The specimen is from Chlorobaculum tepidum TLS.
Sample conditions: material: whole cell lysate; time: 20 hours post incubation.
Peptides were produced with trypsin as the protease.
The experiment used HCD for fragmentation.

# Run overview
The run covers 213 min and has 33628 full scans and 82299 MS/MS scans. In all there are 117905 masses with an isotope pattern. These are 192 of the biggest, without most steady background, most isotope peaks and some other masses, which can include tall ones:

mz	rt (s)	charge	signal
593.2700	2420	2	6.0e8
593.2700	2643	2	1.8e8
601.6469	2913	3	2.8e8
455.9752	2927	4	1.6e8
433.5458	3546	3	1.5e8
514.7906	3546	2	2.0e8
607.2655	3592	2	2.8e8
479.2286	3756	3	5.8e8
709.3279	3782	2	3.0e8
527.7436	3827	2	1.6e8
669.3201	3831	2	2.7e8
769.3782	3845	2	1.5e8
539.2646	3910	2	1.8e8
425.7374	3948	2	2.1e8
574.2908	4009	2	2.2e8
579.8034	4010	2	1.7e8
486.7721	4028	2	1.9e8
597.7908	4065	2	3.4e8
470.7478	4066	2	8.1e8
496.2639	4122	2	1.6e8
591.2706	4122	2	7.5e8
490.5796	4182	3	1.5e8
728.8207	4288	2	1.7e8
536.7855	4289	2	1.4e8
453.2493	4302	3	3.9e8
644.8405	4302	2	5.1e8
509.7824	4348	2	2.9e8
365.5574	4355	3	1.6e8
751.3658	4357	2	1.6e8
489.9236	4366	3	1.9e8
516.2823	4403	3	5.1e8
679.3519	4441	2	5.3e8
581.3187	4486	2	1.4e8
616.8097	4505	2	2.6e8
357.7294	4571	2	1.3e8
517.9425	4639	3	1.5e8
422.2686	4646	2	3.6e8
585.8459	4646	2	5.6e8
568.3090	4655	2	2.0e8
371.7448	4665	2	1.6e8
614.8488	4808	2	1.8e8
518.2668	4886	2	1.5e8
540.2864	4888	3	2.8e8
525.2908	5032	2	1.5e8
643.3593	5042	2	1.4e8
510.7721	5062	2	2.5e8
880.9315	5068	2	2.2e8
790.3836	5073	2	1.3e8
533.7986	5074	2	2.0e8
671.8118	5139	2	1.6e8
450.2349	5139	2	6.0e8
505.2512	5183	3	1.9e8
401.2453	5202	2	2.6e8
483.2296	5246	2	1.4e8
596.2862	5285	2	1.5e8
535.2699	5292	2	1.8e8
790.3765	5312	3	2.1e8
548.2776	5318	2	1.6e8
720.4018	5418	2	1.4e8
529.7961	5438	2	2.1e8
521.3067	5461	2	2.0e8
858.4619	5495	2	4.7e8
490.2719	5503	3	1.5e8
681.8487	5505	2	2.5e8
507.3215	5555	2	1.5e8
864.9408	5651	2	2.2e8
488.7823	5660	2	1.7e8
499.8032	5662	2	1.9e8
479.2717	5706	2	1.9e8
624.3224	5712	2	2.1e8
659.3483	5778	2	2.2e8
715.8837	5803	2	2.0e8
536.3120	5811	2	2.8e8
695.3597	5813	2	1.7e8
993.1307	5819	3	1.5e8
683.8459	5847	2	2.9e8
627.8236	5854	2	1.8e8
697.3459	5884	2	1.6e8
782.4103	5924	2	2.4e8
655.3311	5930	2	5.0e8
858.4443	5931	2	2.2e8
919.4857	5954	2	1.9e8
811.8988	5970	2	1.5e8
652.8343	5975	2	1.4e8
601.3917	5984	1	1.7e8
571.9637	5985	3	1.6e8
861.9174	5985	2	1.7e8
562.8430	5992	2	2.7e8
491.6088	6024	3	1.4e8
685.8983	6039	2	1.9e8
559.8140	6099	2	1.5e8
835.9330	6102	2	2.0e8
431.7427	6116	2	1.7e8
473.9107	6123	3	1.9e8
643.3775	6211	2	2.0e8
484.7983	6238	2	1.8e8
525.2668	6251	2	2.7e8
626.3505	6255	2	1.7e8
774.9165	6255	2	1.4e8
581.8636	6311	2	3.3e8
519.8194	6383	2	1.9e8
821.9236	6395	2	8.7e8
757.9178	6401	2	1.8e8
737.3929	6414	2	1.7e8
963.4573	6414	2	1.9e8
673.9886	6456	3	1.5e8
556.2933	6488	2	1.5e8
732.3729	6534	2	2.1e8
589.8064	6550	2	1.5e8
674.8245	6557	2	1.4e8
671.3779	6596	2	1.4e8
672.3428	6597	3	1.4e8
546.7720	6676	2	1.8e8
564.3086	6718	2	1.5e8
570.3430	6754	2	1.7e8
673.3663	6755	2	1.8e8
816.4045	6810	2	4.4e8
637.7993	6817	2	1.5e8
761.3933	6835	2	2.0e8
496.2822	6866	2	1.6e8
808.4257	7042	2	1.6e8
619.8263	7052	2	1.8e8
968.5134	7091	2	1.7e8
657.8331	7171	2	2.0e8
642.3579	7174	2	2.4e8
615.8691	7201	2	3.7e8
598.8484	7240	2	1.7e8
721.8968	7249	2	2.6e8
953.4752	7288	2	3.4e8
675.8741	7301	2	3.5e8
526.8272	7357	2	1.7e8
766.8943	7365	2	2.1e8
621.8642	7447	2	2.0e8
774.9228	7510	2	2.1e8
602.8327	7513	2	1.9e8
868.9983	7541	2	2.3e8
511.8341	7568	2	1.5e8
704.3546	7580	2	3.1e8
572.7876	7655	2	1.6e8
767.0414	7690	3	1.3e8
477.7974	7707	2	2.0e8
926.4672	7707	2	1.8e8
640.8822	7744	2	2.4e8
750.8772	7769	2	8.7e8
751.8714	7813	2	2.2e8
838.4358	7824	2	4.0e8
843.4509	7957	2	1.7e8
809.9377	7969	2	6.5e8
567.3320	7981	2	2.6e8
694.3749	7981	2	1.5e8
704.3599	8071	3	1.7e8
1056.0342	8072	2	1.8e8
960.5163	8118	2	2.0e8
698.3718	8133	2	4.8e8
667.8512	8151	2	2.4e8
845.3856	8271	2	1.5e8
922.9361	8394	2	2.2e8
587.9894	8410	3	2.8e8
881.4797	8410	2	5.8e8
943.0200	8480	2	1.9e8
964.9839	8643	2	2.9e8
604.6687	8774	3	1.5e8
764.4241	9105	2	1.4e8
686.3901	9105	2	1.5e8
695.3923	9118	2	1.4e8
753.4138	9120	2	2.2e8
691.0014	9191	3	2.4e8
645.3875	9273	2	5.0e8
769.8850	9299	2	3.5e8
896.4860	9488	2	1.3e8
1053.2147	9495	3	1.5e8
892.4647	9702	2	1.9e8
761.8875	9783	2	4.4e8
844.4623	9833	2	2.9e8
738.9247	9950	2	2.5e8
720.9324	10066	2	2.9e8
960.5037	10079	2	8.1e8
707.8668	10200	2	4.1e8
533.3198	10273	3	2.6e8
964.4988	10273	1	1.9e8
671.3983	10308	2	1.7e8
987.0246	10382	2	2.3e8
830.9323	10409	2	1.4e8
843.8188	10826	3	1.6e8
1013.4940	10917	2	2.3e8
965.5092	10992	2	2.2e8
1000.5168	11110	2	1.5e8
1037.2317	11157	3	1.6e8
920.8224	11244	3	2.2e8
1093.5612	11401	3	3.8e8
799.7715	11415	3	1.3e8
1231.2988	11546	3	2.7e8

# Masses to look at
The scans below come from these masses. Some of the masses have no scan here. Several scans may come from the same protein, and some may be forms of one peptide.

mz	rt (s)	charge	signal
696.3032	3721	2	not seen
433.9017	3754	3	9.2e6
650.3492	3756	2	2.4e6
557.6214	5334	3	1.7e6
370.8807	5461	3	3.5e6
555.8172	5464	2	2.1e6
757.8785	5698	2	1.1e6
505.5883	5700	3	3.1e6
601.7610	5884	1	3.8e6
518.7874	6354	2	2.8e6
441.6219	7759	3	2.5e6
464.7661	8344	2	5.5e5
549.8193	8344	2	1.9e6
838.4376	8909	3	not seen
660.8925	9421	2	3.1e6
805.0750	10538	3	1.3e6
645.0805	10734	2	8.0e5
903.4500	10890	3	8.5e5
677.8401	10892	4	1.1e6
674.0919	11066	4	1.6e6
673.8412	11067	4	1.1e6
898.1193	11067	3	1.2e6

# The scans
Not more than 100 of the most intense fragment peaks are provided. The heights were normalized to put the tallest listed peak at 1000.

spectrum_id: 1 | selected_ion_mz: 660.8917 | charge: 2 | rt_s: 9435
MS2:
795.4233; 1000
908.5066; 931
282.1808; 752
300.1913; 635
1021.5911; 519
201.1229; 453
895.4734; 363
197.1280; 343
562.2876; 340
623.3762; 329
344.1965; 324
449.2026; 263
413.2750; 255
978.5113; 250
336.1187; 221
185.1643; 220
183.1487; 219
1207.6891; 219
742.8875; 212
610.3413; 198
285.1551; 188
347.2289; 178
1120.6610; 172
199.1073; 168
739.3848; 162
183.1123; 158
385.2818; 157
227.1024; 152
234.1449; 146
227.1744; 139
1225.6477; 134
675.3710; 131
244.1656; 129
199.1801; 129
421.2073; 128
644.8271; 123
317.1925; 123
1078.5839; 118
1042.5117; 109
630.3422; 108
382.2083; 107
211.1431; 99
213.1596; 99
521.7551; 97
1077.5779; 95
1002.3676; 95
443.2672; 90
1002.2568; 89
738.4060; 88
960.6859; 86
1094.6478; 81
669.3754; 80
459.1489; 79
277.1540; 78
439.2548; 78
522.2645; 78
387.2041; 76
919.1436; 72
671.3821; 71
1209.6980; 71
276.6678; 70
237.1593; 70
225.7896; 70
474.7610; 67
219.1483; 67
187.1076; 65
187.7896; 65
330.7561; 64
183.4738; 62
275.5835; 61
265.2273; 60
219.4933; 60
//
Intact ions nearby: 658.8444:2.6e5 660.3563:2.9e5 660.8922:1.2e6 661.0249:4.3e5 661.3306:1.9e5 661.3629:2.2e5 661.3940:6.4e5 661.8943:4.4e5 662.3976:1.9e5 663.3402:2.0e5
Leading candidate: ISVLIGDYLLSK - confident
Protein: Polyprenyl synthetase (CT1206, Q8KD49)
Ion assignments:
* 183.1123 = b2-18
* 185.1643 = internal VL-28
* 187.1076 = internal SV
* 199.1801 = internal LI-28
* 201.1229 = b2
* 213.1596 = internal VL
* 227.1744 = internal LI
* 234.1449 = y2
* 277.1540 = internal YL
* 282.1808 = b3-18
* 300.1913 = b3
* 336.1187 = internal GDY
* 347.2289 = y3
* 385.2818 = a4
* 413.2750 = b4
* 449.2026 = internal IGDY
* 623.3762 = y5
* 738.4060 = y6
* 795.4233 = y7
* 908.5066 = y8
* 1021.5911 = y9
* 1120.6610 = y10
* 1207.6891 = y11
Probably co-isolated: GLNPLPVFVM[Oxidation]GVEGHVAAR, charge 3, m/z 660.35; its peaks: b3 285.1551, y3 317.1925, b4 382.2083, y6 610.3413, y7 739.3848, y9 895.4734, y10 1042.5117

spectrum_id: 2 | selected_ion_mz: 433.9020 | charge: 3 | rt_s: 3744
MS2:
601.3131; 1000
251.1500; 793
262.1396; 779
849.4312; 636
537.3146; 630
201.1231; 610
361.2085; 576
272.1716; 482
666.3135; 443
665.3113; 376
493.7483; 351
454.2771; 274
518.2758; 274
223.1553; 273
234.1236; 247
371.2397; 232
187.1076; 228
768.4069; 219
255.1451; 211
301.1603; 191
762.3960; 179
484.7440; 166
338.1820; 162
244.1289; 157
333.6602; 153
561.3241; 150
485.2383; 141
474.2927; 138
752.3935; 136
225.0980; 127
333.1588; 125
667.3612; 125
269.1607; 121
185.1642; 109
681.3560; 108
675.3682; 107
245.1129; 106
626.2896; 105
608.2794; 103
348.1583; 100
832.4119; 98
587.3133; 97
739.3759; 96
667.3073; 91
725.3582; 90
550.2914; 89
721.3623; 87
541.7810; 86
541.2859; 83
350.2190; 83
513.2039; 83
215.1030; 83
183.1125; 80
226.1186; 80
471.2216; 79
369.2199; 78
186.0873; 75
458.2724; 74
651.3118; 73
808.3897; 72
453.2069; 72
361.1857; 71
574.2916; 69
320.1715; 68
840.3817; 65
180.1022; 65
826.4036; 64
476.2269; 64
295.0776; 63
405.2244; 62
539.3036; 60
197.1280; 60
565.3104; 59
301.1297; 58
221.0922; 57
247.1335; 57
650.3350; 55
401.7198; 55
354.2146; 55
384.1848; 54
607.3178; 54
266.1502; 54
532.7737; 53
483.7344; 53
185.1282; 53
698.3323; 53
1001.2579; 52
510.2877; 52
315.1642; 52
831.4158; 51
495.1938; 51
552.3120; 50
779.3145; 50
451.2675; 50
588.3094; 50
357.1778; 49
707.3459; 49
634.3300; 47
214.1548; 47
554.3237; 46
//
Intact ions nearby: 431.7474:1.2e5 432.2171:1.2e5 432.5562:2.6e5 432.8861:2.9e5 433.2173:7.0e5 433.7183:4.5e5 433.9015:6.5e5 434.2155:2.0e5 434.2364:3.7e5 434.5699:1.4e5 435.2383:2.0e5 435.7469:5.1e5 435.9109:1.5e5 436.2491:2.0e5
Leading candidate: TVLHSSNSLVDK - confident
Protein: Polyprenyl synthetase (CT1206, Q8KD49)
Ion assignments:
* 183.1125 = b2-18
* 201.1231 = b2
* 244.1289 = y2-18
* 245.1129 = y2-17
* 262.1396 = y2
* 315.1642 = internal NSL
* 320.1715 = internal LHS-18
* 338.1820 = internal LHS
* 350.2190 = internal VLH
* 361.1857 = b7-18^2+
* 361.2085 = y3
* 451.2675 = b4
* 474.2927 = y4
* 484.7440 = y9-18^2+
* 485.2383 = y9-17^2+
* 493.7483 = y9^2+
* 541.2859 = y10-18^2+
* 541.7810 = y10-17^2+
* 550.2914 = y10^2+
* 561.3241 = y5
* 607.3178 = b6-18
* 675.3682 = y6
* 721.3623 = b7-18
* 739.3759 = b7
* 762.3960 = y7
* 808.3897 = b8-18
* 826.4036 = b8
* 831.4158 = y8-18
* 832.4119 = y8-17
* 849.4312 = y8
Probably co-isolated: SIM[Oxidation]M[Oxidation]VPR, charge 2, m/z 433.22; its peaks: y2 272.1716, b3 348.1583, y3 371.2397, b4 495.1938, y4 518.2758, y5 665.3113

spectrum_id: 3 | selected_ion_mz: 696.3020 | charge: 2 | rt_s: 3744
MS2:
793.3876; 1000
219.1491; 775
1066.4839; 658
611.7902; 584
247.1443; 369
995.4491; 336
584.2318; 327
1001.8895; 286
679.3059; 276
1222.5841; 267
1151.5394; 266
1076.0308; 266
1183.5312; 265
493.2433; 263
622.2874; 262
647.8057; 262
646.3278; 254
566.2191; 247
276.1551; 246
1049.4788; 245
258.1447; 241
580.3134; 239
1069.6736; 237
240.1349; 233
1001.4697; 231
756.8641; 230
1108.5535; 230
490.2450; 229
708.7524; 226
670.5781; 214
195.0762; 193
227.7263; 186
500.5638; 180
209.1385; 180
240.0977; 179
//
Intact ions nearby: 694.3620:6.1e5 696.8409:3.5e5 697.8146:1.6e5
Leading candidate: no peptide assigned

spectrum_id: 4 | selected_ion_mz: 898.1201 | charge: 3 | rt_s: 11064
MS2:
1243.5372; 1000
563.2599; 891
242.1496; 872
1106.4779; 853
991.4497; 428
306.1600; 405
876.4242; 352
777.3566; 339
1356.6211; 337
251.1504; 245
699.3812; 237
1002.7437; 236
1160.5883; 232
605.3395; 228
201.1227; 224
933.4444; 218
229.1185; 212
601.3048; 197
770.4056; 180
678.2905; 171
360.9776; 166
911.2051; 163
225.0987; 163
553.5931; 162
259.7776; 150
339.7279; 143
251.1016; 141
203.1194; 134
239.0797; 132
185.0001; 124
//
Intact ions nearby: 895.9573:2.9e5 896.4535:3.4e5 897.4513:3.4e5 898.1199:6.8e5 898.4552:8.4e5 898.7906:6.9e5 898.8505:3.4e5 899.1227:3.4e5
Leading candidate: GAIMVELLHSATLIHDDVVDGAEMR - confident
Protein: Polyprenyl synthetase (CT1206, Q8KD49)
Ion assignments:
* 201.1227 = internal VE-28
* 225.0987 = internal HS
* 229.1185 = internal VE
* 242.1496 = b3
* 251.1504 = internal LH
* 306.1600 = y2
* 563.2599 = y5
* 601.3048 = b6
* 678.2905 = y6
* 777.3566 = y7
* 876.4242 = y8
* 933.4444 = y17^2+
* 991.4497 = y9
* 1106.4779 = y10
* 1160.5883 = y21^2+
* 1243.5372 = y11
* 1356.6211 = y12

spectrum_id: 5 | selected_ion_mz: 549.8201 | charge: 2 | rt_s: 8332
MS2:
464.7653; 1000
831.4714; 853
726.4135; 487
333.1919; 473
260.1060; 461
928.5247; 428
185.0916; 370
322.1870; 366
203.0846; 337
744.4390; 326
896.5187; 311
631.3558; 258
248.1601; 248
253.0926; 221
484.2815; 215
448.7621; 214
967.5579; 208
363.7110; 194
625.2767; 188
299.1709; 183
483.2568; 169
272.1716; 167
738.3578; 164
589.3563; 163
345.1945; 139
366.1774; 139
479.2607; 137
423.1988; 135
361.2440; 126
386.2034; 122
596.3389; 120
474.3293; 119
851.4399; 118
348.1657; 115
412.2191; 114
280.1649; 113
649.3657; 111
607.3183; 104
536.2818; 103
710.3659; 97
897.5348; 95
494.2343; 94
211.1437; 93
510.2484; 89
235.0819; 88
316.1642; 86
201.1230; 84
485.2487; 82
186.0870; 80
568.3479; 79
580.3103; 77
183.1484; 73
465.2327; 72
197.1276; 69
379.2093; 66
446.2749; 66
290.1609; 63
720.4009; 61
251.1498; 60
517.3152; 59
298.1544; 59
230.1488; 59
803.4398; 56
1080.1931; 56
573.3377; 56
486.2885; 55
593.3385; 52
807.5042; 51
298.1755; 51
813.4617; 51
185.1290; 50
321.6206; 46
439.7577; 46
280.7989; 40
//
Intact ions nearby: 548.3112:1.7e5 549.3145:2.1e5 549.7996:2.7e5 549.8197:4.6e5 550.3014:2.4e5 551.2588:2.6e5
Leading candidate: GIPSINALWK - confident
Protein: Polyprenyl synthetase (CT1206, Q8KD49)
Ion assignments:
* 280.1649 = internal IPS-18
* 298.1755 = internal IPS
* 299.1709 = internal INA
* 316.1642 = y2-17
* 333.1919 = y2
* 386.2034 = internal SINA
* 412.2191 = internal PSIN
* 446.2749 = y3
* 464.7653 = y8^2+
* 483.2568 = internal PSINA
* 485.2487 = internal NALW
* 517.3152 = y4
* 596.3389 = internal PSINAL
* 631.3558 = y5
* 744.4390 = y6
* 813.4617 = y7-18
* 831.4714 = y7
* 928.5247 = y8

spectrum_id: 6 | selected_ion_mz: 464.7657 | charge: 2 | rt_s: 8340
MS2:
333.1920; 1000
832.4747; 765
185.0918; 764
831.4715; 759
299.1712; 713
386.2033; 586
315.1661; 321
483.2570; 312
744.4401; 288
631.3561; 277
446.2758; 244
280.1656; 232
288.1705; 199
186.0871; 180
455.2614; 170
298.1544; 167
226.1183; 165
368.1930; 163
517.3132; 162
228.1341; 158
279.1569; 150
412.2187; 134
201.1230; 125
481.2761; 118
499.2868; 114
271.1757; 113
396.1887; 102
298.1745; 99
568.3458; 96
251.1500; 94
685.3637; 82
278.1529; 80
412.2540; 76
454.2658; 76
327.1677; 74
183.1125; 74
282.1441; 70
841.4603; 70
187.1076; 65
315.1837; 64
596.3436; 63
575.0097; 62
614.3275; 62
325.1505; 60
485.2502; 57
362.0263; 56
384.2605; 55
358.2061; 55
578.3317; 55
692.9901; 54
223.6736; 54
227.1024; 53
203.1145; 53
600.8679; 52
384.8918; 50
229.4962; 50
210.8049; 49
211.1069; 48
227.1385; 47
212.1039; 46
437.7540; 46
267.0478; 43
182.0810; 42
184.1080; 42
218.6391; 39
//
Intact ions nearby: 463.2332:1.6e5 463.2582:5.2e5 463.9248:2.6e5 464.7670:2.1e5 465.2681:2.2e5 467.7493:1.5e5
Relative to scan 5, the neutral mass is about 170.11 Da lighter. The two peak together, so the shorter may have broken off the longer in the ion source. The peaks in common include that scan's y2, y3, y4, y5, y6 and y7.
Leading candidate: PSINALWK - confident
Protein: Polyprenyl synthetase (CT1206, Q8KD49)
Ion assignments:
* 183.1125 = internal SI-18
* 185.0918 = b2
* 186.0871 = internal NA
* 201.1230 = internal SI
* 228.1341 = internal IN
* 280.1656 = b3-18
* 298.1745 = b3
* 299.1712 = internal INA
* 315.1661 = internal SIN
* 315.1837 = y2-18
* 333.1920 = y2
* 386.2033 = internal SINA
* 412.2187 = b4
* 412.2540 = internal INAL
* 446.2758 = y3
* 455.2614 = a5
* 483.2570 = b5
* 485.2502 = internal NALW
* 517.3132 = y4
* 568.3458 = a6
* 578.3317 = b6-18
* 596.3436 = b6
* 614.3275 = y5-17
* 631.3561 = y5
* 744.4401 = y6
* 831.4715 = y7
* 832.4747 = y7 iso1

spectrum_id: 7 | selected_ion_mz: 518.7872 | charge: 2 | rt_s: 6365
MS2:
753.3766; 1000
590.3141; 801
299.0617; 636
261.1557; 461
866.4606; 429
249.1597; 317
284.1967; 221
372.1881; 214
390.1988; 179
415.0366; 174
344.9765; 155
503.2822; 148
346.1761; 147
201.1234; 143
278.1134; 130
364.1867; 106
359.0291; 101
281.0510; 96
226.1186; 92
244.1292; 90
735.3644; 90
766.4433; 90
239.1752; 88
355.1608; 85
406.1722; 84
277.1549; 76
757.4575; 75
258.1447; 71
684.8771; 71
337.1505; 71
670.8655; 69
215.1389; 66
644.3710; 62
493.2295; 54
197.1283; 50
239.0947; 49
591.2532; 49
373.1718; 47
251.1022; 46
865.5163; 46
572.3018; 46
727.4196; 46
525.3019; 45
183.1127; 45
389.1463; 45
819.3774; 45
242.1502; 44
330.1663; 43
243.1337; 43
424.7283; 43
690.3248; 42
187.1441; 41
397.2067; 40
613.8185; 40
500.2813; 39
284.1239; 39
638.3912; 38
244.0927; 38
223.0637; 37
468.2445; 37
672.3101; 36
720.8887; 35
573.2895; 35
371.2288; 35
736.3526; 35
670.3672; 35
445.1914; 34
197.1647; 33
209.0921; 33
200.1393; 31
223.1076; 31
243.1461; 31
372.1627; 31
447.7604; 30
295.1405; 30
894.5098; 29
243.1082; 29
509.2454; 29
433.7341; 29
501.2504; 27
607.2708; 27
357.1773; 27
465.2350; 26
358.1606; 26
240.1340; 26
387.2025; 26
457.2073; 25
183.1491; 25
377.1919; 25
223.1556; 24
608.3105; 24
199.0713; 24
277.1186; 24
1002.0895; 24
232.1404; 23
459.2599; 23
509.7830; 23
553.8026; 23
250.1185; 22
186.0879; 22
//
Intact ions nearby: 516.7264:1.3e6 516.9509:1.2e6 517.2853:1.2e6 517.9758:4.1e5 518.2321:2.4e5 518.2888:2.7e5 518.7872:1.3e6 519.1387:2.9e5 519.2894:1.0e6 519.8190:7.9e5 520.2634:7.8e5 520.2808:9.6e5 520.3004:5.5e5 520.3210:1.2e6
Leading candidate: GLLYSLENK - confident
Protein: Polyprenyl synthetase (CT1206, Q8KD49)
Ion assignments:
* 183.1127 = internal SL-18
* 201.1234 = internal SL
* 215.1389 = internal LE-28
* 223.1076 = internal YS-28
* 243.1337 = internal LE
* 243.1461 = y2-18
* 244.0927 = internal EN
* 244.1292 = y2-17
* 249.1597 = internal LY-28
* 251.1022 = internal YS
* 261.1557 = y2
* 277.1549 = internal LY
* 284.1967 = b3
* 330.1663 = internal SLE
* 346.1761 = internal LYS-18
* 357.1773 = internal LEN
* 364.1867 = internal LYS
* 372.1881 = y3-18
* 373.1718 = y3-17
* 377.1919 = y6^2+
* 390.1988 = y3
* 424.7283 = y7-18^2+
* 433.7341 = y7^2+
* 493.2295 = internal YSLE
* 503.2822 = y4
* 509.7830 = precursor-18^2+
* 572.3018 = y5-18
* 573.2895 = y5-17
* 590.3141 = y5
* 735.3644 = y6-18
* 736.3526 = y6-17
* 753.3766 = y6
* 866.4606 = y7

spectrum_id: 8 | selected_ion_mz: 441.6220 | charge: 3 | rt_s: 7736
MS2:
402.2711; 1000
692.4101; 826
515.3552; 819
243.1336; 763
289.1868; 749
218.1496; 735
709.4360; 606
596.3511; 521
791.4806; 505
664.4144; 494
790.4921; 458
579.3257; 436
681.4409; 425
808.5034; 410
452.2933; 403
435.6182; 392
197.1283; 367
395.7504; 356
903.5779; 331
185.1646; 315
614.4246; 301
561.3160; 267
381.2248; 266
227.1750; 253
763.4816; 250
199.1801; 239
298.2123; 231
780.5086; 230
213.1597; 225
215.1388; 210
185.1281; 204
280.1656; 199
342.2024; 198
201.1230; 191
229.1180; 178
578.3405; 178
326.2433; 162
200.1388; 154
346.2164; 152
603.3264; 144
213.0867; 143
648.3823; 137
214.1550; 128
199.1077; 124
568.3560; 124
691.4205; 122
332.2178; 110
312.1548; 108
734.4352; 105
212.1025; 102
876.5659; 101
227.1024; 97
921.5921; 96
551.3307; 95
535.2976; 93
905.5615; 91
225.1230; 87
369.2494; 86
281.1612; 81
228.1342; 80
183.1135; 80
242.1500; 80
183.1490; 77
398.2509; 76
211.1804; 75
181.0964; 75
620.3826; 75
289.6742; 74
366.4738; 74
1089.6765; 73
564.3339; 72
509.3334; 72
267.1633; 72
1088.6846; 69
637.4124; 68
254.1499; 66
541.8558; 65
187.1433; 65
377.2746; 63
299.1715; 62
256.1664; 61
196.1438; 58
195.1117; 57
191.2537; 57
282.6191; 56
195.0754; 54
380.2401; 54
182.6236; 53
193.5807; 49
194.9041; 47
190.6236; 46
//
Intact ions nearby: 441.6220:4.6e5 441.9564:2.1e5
Leading candidate: QIRPTLVILAAK - confident
Protein: Polyprenyl synthetase (CT1206, Q8KD49)
Ion assignments:
* 181.0964 = internal PT-18
* 185.1281 = internal LA
* 185.1646 = internal LV-28
* 187.1433 = internal TL-28
* 190.6236 = b3-18^2+
* 197.1283 = internal TL-18
* 199.1077 = internal PT
* 199.1801 = internal IL-28
* 200.1388 = y2-18
* 201.1230 = y2-17
* 213.1597 = internal LV
* 214.1550 = a2
* 215.1388 = internal TL
* 218.1496 = y2
* 225.1230 = b2-17
* 227.1750 = internal IL
* 242.1500 = b2
* 256.1664 = internal LAA
* 289.1868 = y3
* 289.6742 = b5-18^2+
* 298.2123 = internal ILA
* 326.2433 = internal LVI
* 346.2164 = b6-18^2+
* 369.2494 = internal ILAA
* 380.2401 = b3-18
* 381.2248 = b3-17
* 395.7504 = b7-18^2+
* 398.2509 = b3
* 402.2711 = y4
* 435.6182 = precursor-18^3+
* 452.2933 = b8-18^2+
* 515.3552 = y5
* 568.3560 = a5
* 578.3405 = b5-18
* 579.3257 = b5-17
* 596.3511 = b5
* 614.4246 = y6
* 681.4409 = a6
* 691.4205 = b6-18
* 692.4101 = b6-17
* 709.4360 = b6
* 780.5086 = a7
* 790.4921 = b7-18
* 791.4806 = b7-17
* 808.5034 = b7
* 903.5779 = b8-18
* 921.5921 = b8
* 1088.6846 = b10-17

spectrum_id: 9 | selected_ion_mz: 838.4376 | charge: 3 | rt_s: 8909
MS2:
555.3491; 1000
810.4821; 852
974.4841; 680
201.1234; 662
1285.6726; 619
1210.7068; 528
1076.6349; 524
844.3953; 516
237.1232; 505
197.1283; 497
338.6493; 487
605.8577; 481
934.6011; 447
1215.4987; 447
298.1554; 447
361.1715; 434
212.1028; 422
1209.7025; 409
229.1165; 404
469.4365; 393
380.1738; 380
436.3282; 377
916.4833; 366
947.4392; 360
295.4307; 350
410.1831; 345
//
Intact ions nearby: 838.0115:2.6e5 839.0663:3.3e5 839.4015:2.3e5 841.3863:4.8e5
Leading candidate: no confident match

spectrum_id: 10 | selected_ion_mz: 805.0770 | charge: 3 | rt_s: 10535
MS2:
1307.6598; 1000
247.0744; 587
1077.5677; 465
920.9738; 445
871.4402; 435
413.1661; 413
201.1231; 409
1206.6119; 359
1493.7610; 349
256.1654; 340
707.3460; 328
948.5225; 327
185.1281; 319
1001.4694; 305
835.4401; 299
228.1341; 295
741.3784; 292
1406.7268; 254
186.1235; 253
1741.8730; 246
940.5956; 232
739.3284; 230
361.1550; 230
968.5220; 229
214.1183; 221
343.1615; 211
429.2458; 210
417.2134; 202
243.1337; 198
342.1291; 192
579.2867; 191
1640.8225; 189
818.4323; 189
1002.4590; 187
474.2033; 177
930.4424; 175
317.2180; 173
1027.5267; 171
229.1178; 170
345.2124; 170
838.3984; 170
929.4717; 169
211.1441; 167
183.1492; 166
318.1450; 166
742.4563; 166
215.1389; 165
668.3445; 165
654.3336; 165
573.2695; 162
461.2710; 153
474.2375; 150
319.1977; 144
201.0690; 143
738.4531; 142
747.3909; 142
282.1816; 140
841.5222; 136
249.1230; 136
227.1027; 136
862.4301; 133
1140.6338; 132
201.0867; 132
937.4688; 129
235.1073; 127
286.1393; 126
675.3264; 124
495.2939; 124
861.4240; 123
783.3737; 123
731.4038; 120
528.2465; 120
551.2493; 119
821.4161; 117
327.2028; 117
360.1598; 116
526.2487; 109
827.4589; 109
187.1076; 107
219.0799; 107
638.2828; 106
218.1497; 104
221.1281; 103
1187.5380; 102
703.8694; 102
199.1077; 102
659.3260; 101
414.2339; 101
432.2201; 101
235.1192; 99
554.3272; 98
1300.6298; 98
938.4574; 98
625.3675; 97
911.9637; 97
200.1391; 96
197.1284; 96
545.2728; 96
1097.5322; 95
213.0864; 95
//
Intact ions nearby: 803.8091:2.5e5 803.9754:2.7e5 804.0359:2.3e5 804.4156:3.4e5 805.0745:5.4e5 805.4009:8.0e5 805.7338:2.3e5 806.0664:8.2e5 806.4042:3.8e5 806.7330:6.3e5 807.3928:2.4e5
Leading candidate: MDINVVTFSVTEELKQFQER - confident
Protein: Polyprenyl synthetase (CT1206, Q8KD49)
Ion assignments:
* 219.0799 = a2
* 247.0744 = b2
* 327.2028 = internal INV
* 343.1615 = internal DIN
* 360.1598 = b3
* 414.2339 = internal NVVT
* 432.2201 = y3
* 474.2033 = b4
* 545.2728 = a5
* 573.2695 = b5
* 579.2867 = y4
* 654.3336 = y10^2+
* 703.8694 = y11^2+
* 707.3460 = y5
* 747.3909 = y12^2+
* 835.4401 = y6
* 862.4301 = y14-18^2+
* 871.4402 = y14^2+
* 911.9637 = y15-18^2+
* 920.9738 = y15^2+
* 948.5225 = y7
* 1027.5267 = y17^2+
* 1077.5677 = y8
* 1206.6119 = y9
* 1307.6598 = y10
* 1406.7268 = y11
* 1493.7610 = y12
* 1640.8225 = y13
* 1741.8730 = y14

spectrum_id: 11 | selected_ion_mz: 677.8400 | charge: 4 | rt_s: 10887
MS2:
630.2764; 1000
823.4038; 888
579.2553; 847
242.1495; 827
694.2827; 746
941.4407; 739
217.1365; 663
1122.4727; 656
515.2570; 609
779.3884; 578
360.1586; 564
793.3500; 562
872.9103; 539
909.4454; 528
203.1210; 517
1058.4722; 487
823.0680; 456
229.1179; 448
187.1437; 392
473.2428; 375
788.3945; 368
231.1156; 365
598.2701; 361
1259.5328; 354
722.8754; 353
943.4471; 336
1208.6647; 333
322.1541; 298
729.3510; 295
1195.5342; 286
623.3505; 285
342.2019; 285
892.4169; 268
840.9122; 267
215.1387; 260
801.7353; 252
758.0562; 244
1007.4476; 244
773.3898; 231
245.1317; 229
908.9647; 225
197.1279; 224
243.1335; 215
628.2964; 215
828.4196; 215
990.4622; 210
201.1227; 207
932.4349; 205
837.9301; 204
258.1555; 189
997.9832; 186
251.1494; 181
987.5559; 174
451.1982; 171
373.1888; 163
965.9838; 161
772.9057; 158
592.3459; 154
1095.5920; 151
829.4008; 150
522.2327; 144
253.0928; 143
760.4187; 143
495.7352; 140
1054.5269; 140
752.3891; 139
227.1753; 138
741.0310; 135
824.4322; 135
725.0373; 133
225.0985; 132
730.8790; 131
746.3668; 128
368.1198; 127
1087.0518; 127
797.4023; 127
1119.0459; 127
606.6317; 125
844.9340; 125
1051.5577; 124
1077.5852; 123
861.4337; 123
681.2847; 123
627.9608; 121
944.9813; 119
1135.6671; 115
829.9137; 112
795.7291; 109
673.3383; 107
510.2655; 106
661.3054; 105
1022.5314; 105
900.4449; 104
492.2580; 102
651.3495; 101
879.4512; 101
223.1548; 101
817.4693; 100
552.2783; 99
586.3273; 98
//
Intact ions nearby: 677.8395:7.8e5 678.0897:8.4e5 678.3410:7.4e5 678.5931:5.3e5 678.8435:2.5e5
Relative to scan 4, this peptide measures about 15.99 Da heavier. Shared peaks include scan 4's b3. Moved by the same mass: scan 4's y2 to 322.1541, y5 to 579.2553, y6 to 694.2827, y7 to 793.3500, y8 to 892.4169.
Leading candidate: GAIMVELLHSATLIHDDVVDGAEM[Oxidation]R - confident
Protein: Polyprenyl synthetase (CT1206, Q8KD49)
Ion assignments:
* 242.1495 = b3
* 258.1555 = y2-64
* 322.1541 = y2
* 342.2019 = internal VEL
* 360.1586 = internal MVE
* 368.1198 = internal HDD
* 373.1888 = b4
* 451.1982 = y3
* 473.2428 = internal IMVE
* 515.2570 = y5-64
* 522.2327 = y4
* 579.2553 = y5
* 627.9608 = y17^3+
* 628.2964 = y17^3+ iso1
* 673.3383 = precursor-18^4+
* 694.2827 = y6
* 729.3510 = y7-64
* 746.3668 = y20^3+
* 779.3884 = y21^3+
* 793.3500 = y7
* 823.0680 = y22^3+
* 823.4038 = y22^3+ iso1
* 828.4196 = y8-64
* 829.4008 = y15^2+
* 840.9122 = y16-64^2+
* 872.9103 = y16^2+
* 892.4169 = y8
* 908.9647 = b17^2+
* 909.4454 = y17-64^2+
* 932.4349 = y17-18^2+
* 941.4407 = y17^2+
* 943.4471 = y9-64
* 965.9838 = y18-64^2+
* 997.9832 = y18^2+
* 1007.4476 = y9
* 1022.5314 = y19-64^2+
* 1051.5577 = b10
* 1054.5269 = y19^2+
* 1058.4722 = y10-64
* 1087.0518 = y20-64^2+
* 1119.0459 = y20^2+
* 1122.4727 = y10
* 1195.5342 = y11-64
* 1259.5328 = y11

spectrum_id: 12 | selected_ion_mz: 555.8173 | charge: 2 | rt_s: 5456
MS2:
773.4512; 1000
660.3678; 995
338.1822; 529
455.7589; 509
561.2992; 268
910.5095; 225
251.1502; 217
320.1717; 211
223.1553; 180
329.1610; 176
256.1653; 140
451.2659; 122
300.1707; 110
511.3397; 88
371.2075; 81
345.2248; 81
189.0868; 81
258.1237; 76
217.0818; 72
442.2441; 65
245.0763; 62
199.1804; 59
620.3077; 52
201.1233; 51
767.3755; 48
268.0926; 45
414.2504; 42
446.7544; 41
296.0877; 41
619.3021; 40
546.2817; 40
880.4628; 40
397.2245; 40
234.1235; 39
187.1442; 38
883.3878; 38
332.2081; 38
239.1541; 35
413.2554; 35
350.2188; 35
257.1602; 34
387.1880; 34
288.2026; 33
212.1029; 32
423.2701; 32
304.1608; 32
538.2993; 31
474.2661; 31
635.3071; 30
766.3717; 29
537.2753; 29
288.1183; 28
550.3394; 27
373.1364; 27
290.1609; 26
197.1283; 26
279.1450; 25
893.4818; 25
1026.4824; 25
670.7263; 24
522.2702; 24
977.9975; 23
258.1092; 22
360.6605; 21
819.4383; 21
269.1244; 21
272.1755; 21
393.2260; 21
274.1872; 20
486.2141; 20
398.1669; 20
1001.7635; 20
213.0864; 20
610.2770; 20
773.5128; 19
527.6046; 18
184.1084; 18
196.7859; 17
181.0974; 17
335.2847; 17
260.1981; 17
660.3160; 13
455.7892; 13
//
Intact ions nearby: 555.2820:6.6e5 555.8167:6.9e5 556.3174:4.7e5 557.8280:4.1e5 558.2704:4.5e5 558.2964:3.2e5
Leading candidate: SLHLVSEAVR - confident
Protein: Polyprenyl synthetase (CT1206, Q8KD49)
Ion assignments:
* 189.0868 = internal SE-28
* 201.1233 = b2
* 217.0818 = internal SE
* 223.1553 = internal LH-28
* 251.1502 = internal LH
* 257.1602 = y2-17
* 274.1872 = y2
* 288.1183 = internal SEA
* 320.1717 = b3-18
* 338.1822 = b3
* 345.2248 = y3
* 350.2188 = internal HLV
* 387.1880 = internal VSEA
* 423.2701 = a4
* 446.7544 = y8-18^2+
* 451.2659 = b4
* 455.7589 = y8^2+
* 474.2661 = y4
* 550.3394 = b5
* 561.2992 = y5
* 660.3678 = y6
* 773.4512 = y7
* 819.4383 = b8-18
* 893.4818 = y8-17
* 910.5095 = y8

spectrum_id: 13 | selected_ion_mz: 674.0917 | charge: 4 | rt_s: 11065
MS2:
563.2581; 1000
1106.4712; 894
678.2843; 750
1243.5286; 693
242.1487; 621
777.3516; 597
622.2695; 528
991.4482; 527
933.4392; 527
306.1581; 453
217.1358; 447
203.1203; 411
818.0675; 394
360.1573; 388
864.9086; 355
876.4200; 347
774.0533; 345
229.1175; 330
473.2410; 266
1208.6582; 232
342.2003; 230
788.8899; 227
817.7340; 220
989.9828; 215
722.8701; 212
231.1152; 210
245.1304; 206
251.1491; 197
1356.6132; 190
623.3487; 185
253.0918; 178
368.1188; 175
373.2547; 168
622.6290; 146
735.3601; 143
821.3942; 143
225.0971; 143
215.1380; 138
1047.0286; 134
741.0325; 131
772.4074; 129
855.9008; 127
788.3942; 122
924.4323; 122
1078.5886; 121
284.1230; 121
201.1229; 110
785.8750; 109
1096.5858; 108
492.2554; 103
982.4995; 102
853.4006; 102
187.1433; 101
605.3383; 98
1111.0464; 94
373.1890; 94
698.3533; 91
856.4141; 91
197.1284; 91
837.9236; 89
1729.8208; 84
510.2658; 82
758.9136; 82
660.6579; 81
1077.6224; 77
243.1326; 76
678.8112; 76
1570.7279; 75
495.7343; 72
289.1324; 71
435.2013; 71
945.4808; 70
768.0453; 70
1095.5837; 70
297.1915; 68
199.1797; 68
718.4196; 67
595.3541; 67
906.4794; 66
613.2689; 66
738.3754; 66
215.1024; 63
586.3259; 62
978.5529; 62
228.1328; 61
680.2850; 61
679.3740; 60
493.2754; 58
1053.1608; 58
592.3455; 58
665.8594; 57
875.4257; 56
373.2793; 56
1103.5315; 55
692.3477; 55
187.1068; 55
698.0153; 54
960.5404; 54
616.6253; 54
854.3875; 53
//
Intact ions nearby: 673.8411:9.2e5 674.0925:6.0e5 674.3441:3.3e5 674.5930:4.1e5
Leading candidate: GAIMVELLHSATLIHDDVVDGAEMR at M+1 - confident
Protein: Polyprenyl synthetase (CT1206, Q8KD49)
Ion assignments:
* 187.1068 = internal DV-28
* 187.1433 = internal TL-28
* 197.1284 = internal TL-18
* 201.1229 = internal VE-28
* 203.1203 = internal MV-28
* 215.1024 = internal DV
* 215.1380 = internal TL
* 217.1358 = internal IM-28
* 225.0971 = internal HS
* 229.1175 = internal VE
* 231.1152 = internal MV
* 242.1487 = b3
* 243.1326 = internal EL
* 245.1304 = internal IM
* 251.1491 = internal LH
* 253.0918 = internal HD
* 289.1324 = y2-17
* 306.1581 = y2
* 342.2003 = internal VEL
* 360.1573 = internal MVE
* 368.1188 = internal HDD
* 373.1890 = b4
* 435.2013 = y3
* 473.2410 = internal IMVE
* 493.2754 = internal ELLH
* 563.2581 = y5
* 613.2689 = y11-18^2+
* 622.2695 = y11^2+
* 622.6290 = y17^3+
* 678.2843 = y6
* 678.8112 = y12^2+
* 698.0153 = y19^3+
* 698.3533 = y19^3+ iso1
* 741.0325 = y20^3+
* 774.0533 = y21^3+
* 777.3516 = y7
* 785.8750 = y14^2+
* 817.7340 = y22^3+
* 818.0675 = y22^3+ iso1
* 821.3942 = y15^2+
* 855.9008 = y16-18^2+
* 864.9086 = y16^2+
* 876.4200 = y8
* 924.4323 = y17-18^2+
* 933.4392 = y17^2+
* 989.9828 = y18^2+
* 991.4482 = y9
* 1106.4712 = y10
* 1111.0464 = y20^2+
* 1243.5286 = y11
* 1356.6132 = y12

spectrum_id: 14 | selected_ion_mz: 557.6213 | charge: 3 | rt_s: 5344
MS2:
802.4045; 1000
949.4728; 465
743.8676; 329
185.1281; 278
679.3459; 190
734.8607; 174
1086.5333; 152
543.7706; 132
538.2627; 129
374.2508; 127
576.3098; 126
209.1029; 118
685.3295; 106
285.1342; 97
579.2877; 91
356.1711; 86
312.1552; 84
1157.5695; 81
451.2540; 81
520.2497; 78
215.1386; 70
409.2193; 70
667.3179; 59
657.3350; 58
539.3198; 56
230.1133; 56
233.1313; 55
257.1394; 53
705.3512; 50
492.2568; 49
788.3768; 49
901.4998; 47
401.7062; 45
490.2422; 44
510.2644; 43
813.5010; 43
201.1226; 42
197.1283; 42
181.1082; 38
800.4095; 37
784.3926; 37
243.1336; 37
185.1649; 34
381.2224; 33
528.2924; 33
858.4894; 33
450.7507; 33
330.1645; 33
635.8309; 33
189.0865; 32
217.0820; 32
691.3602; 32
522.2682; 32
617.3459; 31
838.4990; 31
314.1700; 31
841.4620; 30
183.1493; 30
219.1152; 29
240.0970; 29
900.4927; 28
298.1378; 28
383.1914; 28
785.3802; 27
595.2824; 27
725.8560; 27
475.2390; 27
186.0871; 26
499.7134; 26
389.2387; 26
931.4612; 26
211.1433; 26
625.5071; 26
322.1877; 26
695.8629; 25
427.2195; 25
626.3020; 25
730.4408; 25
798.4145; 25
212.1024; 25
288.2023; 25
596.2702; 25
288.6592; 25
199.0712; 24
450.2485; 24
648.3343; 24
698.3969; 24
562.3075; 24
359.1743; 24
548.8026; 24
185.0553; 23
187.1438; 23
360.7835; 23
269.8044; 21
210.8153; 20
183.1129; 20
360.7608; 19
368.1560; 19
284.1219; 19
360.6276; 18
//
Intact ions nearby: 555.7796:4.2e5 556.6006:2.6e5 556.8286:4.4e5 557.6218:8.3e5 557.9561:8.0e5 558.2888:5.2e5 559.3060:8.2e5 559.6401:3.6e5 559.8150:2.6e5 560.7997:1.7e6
Leading candidate: ALESIAHFPESDAKR - confident
Protein: Polyprenyl synthetase (CT1206, Q8KD49)
Ion assignments:
* 181.1082 = internal AH-28
* 183.1129 = internal SI-18
* 185.1281 = b2
* 189.0865 = internal ES-28
* 199.0712 = internal ES-18
* 201.1226 = internal SI
* 209.1029 = internal AH
* 215.1386 = internal LE-28
* 217.0820 = internal ES
* 243.1336 = internal LE
* 257.1394 = internal HF-28
* 285.1342 = internal HF
* 288.6592 = y5^2+
* 312.1552 = internal LES-18
* 314.1700 = b3
* 322.1877 = internal IAH
* 330.1645 = internal LES
* 356.1711 = internal AHF
* 374.2508 = y3
* 383.1914 = b4-18
* 401.7062 = y7^2+
* 409.2193 = internal SIAH
* 475.2390 = y8^2+
* 543.7706 = y9^2+
* 576.3098 = y5
* 579.2877 = y10^2+
* 635.8309 = y11^2+
* 679.3459 = y12^2+
* 705.3512 = y6
* 734.8607 = y13-18^2+
* 743.8676 = y13^2+
* 784.3926 = y7-18
* 785.3802 = y7-17
* 800.4095 = y14^2+
* 802.4045 = y7
* 931.4612 = y8-18
* 949.4728 = y8
* 1086.5333 = y9
* 1157.5695 = y10

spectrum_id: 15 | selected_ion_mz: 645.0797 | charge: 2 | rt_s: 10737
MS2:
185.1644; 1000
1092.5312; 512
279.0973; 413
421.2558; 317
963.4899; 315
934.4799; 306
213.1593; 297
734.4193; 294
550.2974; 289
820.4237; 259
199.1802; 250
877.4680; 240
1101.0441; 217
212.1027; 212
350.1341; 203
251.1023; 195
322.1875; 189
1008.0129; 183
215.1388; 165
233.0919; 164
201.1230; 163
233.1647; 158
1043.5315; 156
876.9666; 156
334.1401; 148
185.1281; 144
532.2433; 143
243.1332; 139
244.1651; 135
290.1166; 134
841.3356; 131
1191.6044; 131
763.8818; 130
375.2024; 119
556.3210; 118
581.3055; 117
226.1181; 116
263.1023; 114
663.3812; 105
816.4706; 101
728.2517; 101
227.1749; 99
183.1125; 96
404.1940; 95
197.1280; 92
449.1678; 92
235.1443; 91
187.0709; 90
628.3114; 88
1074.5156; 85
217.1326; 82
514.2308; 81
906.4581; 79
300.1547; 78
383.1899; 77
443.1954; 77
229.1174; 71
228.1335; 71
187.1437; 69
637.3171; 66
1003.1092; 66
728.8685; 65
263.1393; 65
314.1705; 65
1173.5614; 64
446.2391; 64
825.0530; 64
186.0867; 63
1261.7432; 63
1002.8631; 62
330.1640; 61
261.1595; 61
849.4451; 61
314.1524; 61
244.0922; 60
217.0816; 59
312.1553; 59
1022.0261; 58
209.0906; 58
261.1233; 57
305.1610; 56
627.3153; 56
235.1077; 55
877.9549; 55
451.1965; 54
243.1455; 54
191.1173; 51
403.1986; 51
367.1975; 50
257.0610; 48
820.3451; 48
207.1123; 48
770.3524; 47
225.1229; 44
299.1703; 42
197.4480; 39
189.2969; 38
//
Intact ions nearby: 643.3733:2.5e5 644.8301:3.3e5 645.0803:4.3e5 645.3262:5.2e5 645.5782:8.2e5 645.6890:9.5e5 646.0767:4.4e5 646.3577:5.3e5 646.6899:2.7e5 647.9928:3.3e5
Leading candidate: no peptide assigned

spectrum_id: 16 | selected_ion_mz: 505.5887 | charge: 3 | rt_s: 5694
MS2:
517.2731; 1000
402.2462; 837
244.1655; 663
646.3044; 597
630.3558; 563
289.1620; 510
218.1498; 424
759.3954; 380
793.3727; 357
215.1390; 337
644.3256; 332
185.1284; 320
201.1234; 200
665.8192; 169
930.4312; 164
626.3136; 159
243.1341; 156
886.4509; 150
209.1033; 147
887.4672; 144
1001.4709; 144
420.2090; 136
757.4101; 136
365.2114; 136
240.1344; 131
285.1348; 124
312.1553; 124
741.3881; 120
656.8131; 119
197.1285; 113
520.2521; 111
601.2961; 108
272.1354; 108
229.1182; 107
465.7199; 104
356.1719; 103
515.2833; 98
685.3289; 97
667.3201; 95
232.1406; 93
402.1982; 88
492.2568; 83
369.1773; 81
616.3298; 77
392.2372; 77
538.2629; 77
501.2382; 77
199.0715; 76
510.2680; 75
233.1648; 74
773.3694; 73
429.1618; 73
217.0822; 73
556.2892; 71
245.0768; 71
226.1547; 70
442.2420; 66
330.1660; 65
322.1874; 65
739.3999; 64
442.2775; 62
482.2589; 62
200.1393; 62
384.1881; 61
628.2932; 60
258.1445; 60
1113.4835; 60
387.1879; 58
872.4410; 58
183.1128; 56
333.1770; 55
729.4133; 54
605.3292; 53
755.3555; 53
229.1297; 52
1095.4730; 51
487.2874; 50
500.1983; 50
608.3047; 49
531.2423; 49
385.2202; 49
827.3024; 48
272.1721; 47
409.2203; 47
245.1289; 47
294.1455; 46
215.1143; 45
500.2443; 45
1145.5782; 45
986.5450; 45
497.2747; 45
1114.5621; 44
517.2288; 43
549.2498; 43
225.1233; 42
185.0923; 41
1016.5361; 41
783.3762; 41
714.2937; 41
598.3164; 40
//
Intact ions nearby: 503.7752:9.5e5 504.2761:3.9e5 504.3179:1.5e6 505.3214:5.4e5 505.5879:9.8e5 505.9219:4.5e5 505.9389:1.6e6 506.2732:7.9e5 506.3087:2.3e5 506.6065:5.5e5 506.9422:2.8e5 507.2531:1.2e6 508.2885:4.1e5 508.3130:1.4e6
Compared with scan 14, this peptide measures about 156.10 Da lighter. Shared peaks include that scan's b2. Shifted by that mass: that scan's y3 to 218.1498 (y2 here), y5 to 420.2090 (y4 here), y6 to 549.2498 (y5 here), y7 to 646.3044 (y6 here), y8 to 793.3727 (y7 here).
Leading candidate: ALESIAHFPESDAK - confident
Protein: Polyprenyl synthetase (CT1206, Q8KD49)
Ion assignments:
* 185.1284 = b2
* 200.1393 = y2-18
* 201.1234 = y2-17
* 218.1498 = y2
* 312.1553 = internal LES-18
* 322.1874 = internal IAH
* 330.1660 = internal LES
* 333.1770 = y3
* 356.1719 = internal AHF
* 402.1982 = y4-18
* 409.2203 = internal SIAH
* 420.2090 = y4
* 429.1618 = internal PESD
* 465.7199 = y8^2+
* 500.1983 = internal PESDA
* 501.2382 = y9^2+
* 531.2423 = y5-18
* 549.2498 = y5
* 601.2961 = y11^2+
* 628.2932 = y6-18
* 646.3044 = y6
* 656.8131 = y12-18^2+
* 665.8192 = y12^2+
* 793.3727 = y7
* 930.4312 = y8
* 1001.4709 = y9
* 1114.5621 = y10
Probably co-isolated: LEKEGSIEIDLGGR, charge 3, m/z 505.94; its peaks: y2 232.1406, b2 243.1341, y3 289.1620, y4 402.2462, y5 517.2731, y6 630.3558, b6 644.3256, b7 757.4101, y7 759.3954, b8 886.4509, y10 1016.5361, y11 1145.5782

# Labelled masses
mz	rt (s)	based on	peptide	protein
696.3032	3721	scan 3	not assigned	-
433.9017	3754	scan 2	TVLHSSNSLVDK	Polyprenyl synthetase (Q8KD49)
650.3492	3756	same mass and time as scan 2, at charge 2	TVLHSSNSLVDK	Polyprenyl synthetase (Q8KD49)
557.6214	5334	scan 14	ALESIAHFPESDAKR	Polyprenyl synthetase (Q8KD49)
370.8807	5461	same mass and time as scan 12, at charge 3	SLHLVSEAVR	Polyprenyl synthetase (Q8KD49)
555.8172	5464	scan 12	SLHLVSEAVR	Polyprenyl synthetase (Q8KD49)
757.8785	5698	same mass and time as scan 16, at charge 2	ALESIAHFPESDAK	Polyprenyl synthetase (Q8KD49)
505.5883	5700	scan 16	ALESIAHFPESDAK	Polyprenyl synthetase (Q8KD49)
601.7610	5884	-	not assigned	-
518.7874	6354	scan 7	GLLYSLENK	Polyprenyl synthetase (Q8KD49)
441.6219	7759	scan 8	QIRPTLVILAAK	Polyprenyl synthetase (Q8KD49)
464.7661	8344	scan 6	PSINALWK	Polyprenyl synthetase (Q8KD49)
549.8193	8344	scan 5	GIPSINALWK	Polyprenyl synthetase (Q8KD49)
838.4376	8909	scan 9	not assigned	-
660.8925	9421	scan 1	ISVLIGDYLLSK	Polyprenyl synthetase (Q8KD49)
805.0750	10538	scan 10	MDINVVTFSVTEELKQFQER	Polyprenyl synthetase (Q8KD49)
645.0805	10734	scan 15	not assigned	-
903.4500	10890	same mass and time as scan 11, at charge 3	GAIMVELLHSATLIHDDVVDGAEM[Oxidation]R	Polyprenyl synthetase (Q8KD49)
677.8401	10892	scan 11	GAIMVELLHSATLIHDDVVDGAEM[Oxidation]R	Polyprenyl synthetase (Q8KD49)
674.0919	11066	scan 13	GAIMVELLHSATLIHDDVVDGAEMR at M+1	Polyprenyl synthetase (Q8KD49)
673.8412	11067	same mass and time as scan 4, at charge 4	GAIMVELLHSATLIHDDVVDGAEMR	Polyprenyl synthetase (Q8KD49)
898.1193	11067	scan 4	GAIMVELLHSATLIHDDVVDGAEMR	Polyprenyl synthetase (Q8KD49)

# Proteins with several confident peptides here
- Scans 1, 2, 4, 5, 6, 7, 8, 10, 11, 12, 13, 14 and 16: 11 peptides of Polyprenyl synthetase (CT1206, Q8KD49). These scans cover residues 1-20, 23-34, 46-57, 69-93, 95-104, 107-127, 131-140 and 296-310 of its 324 residues.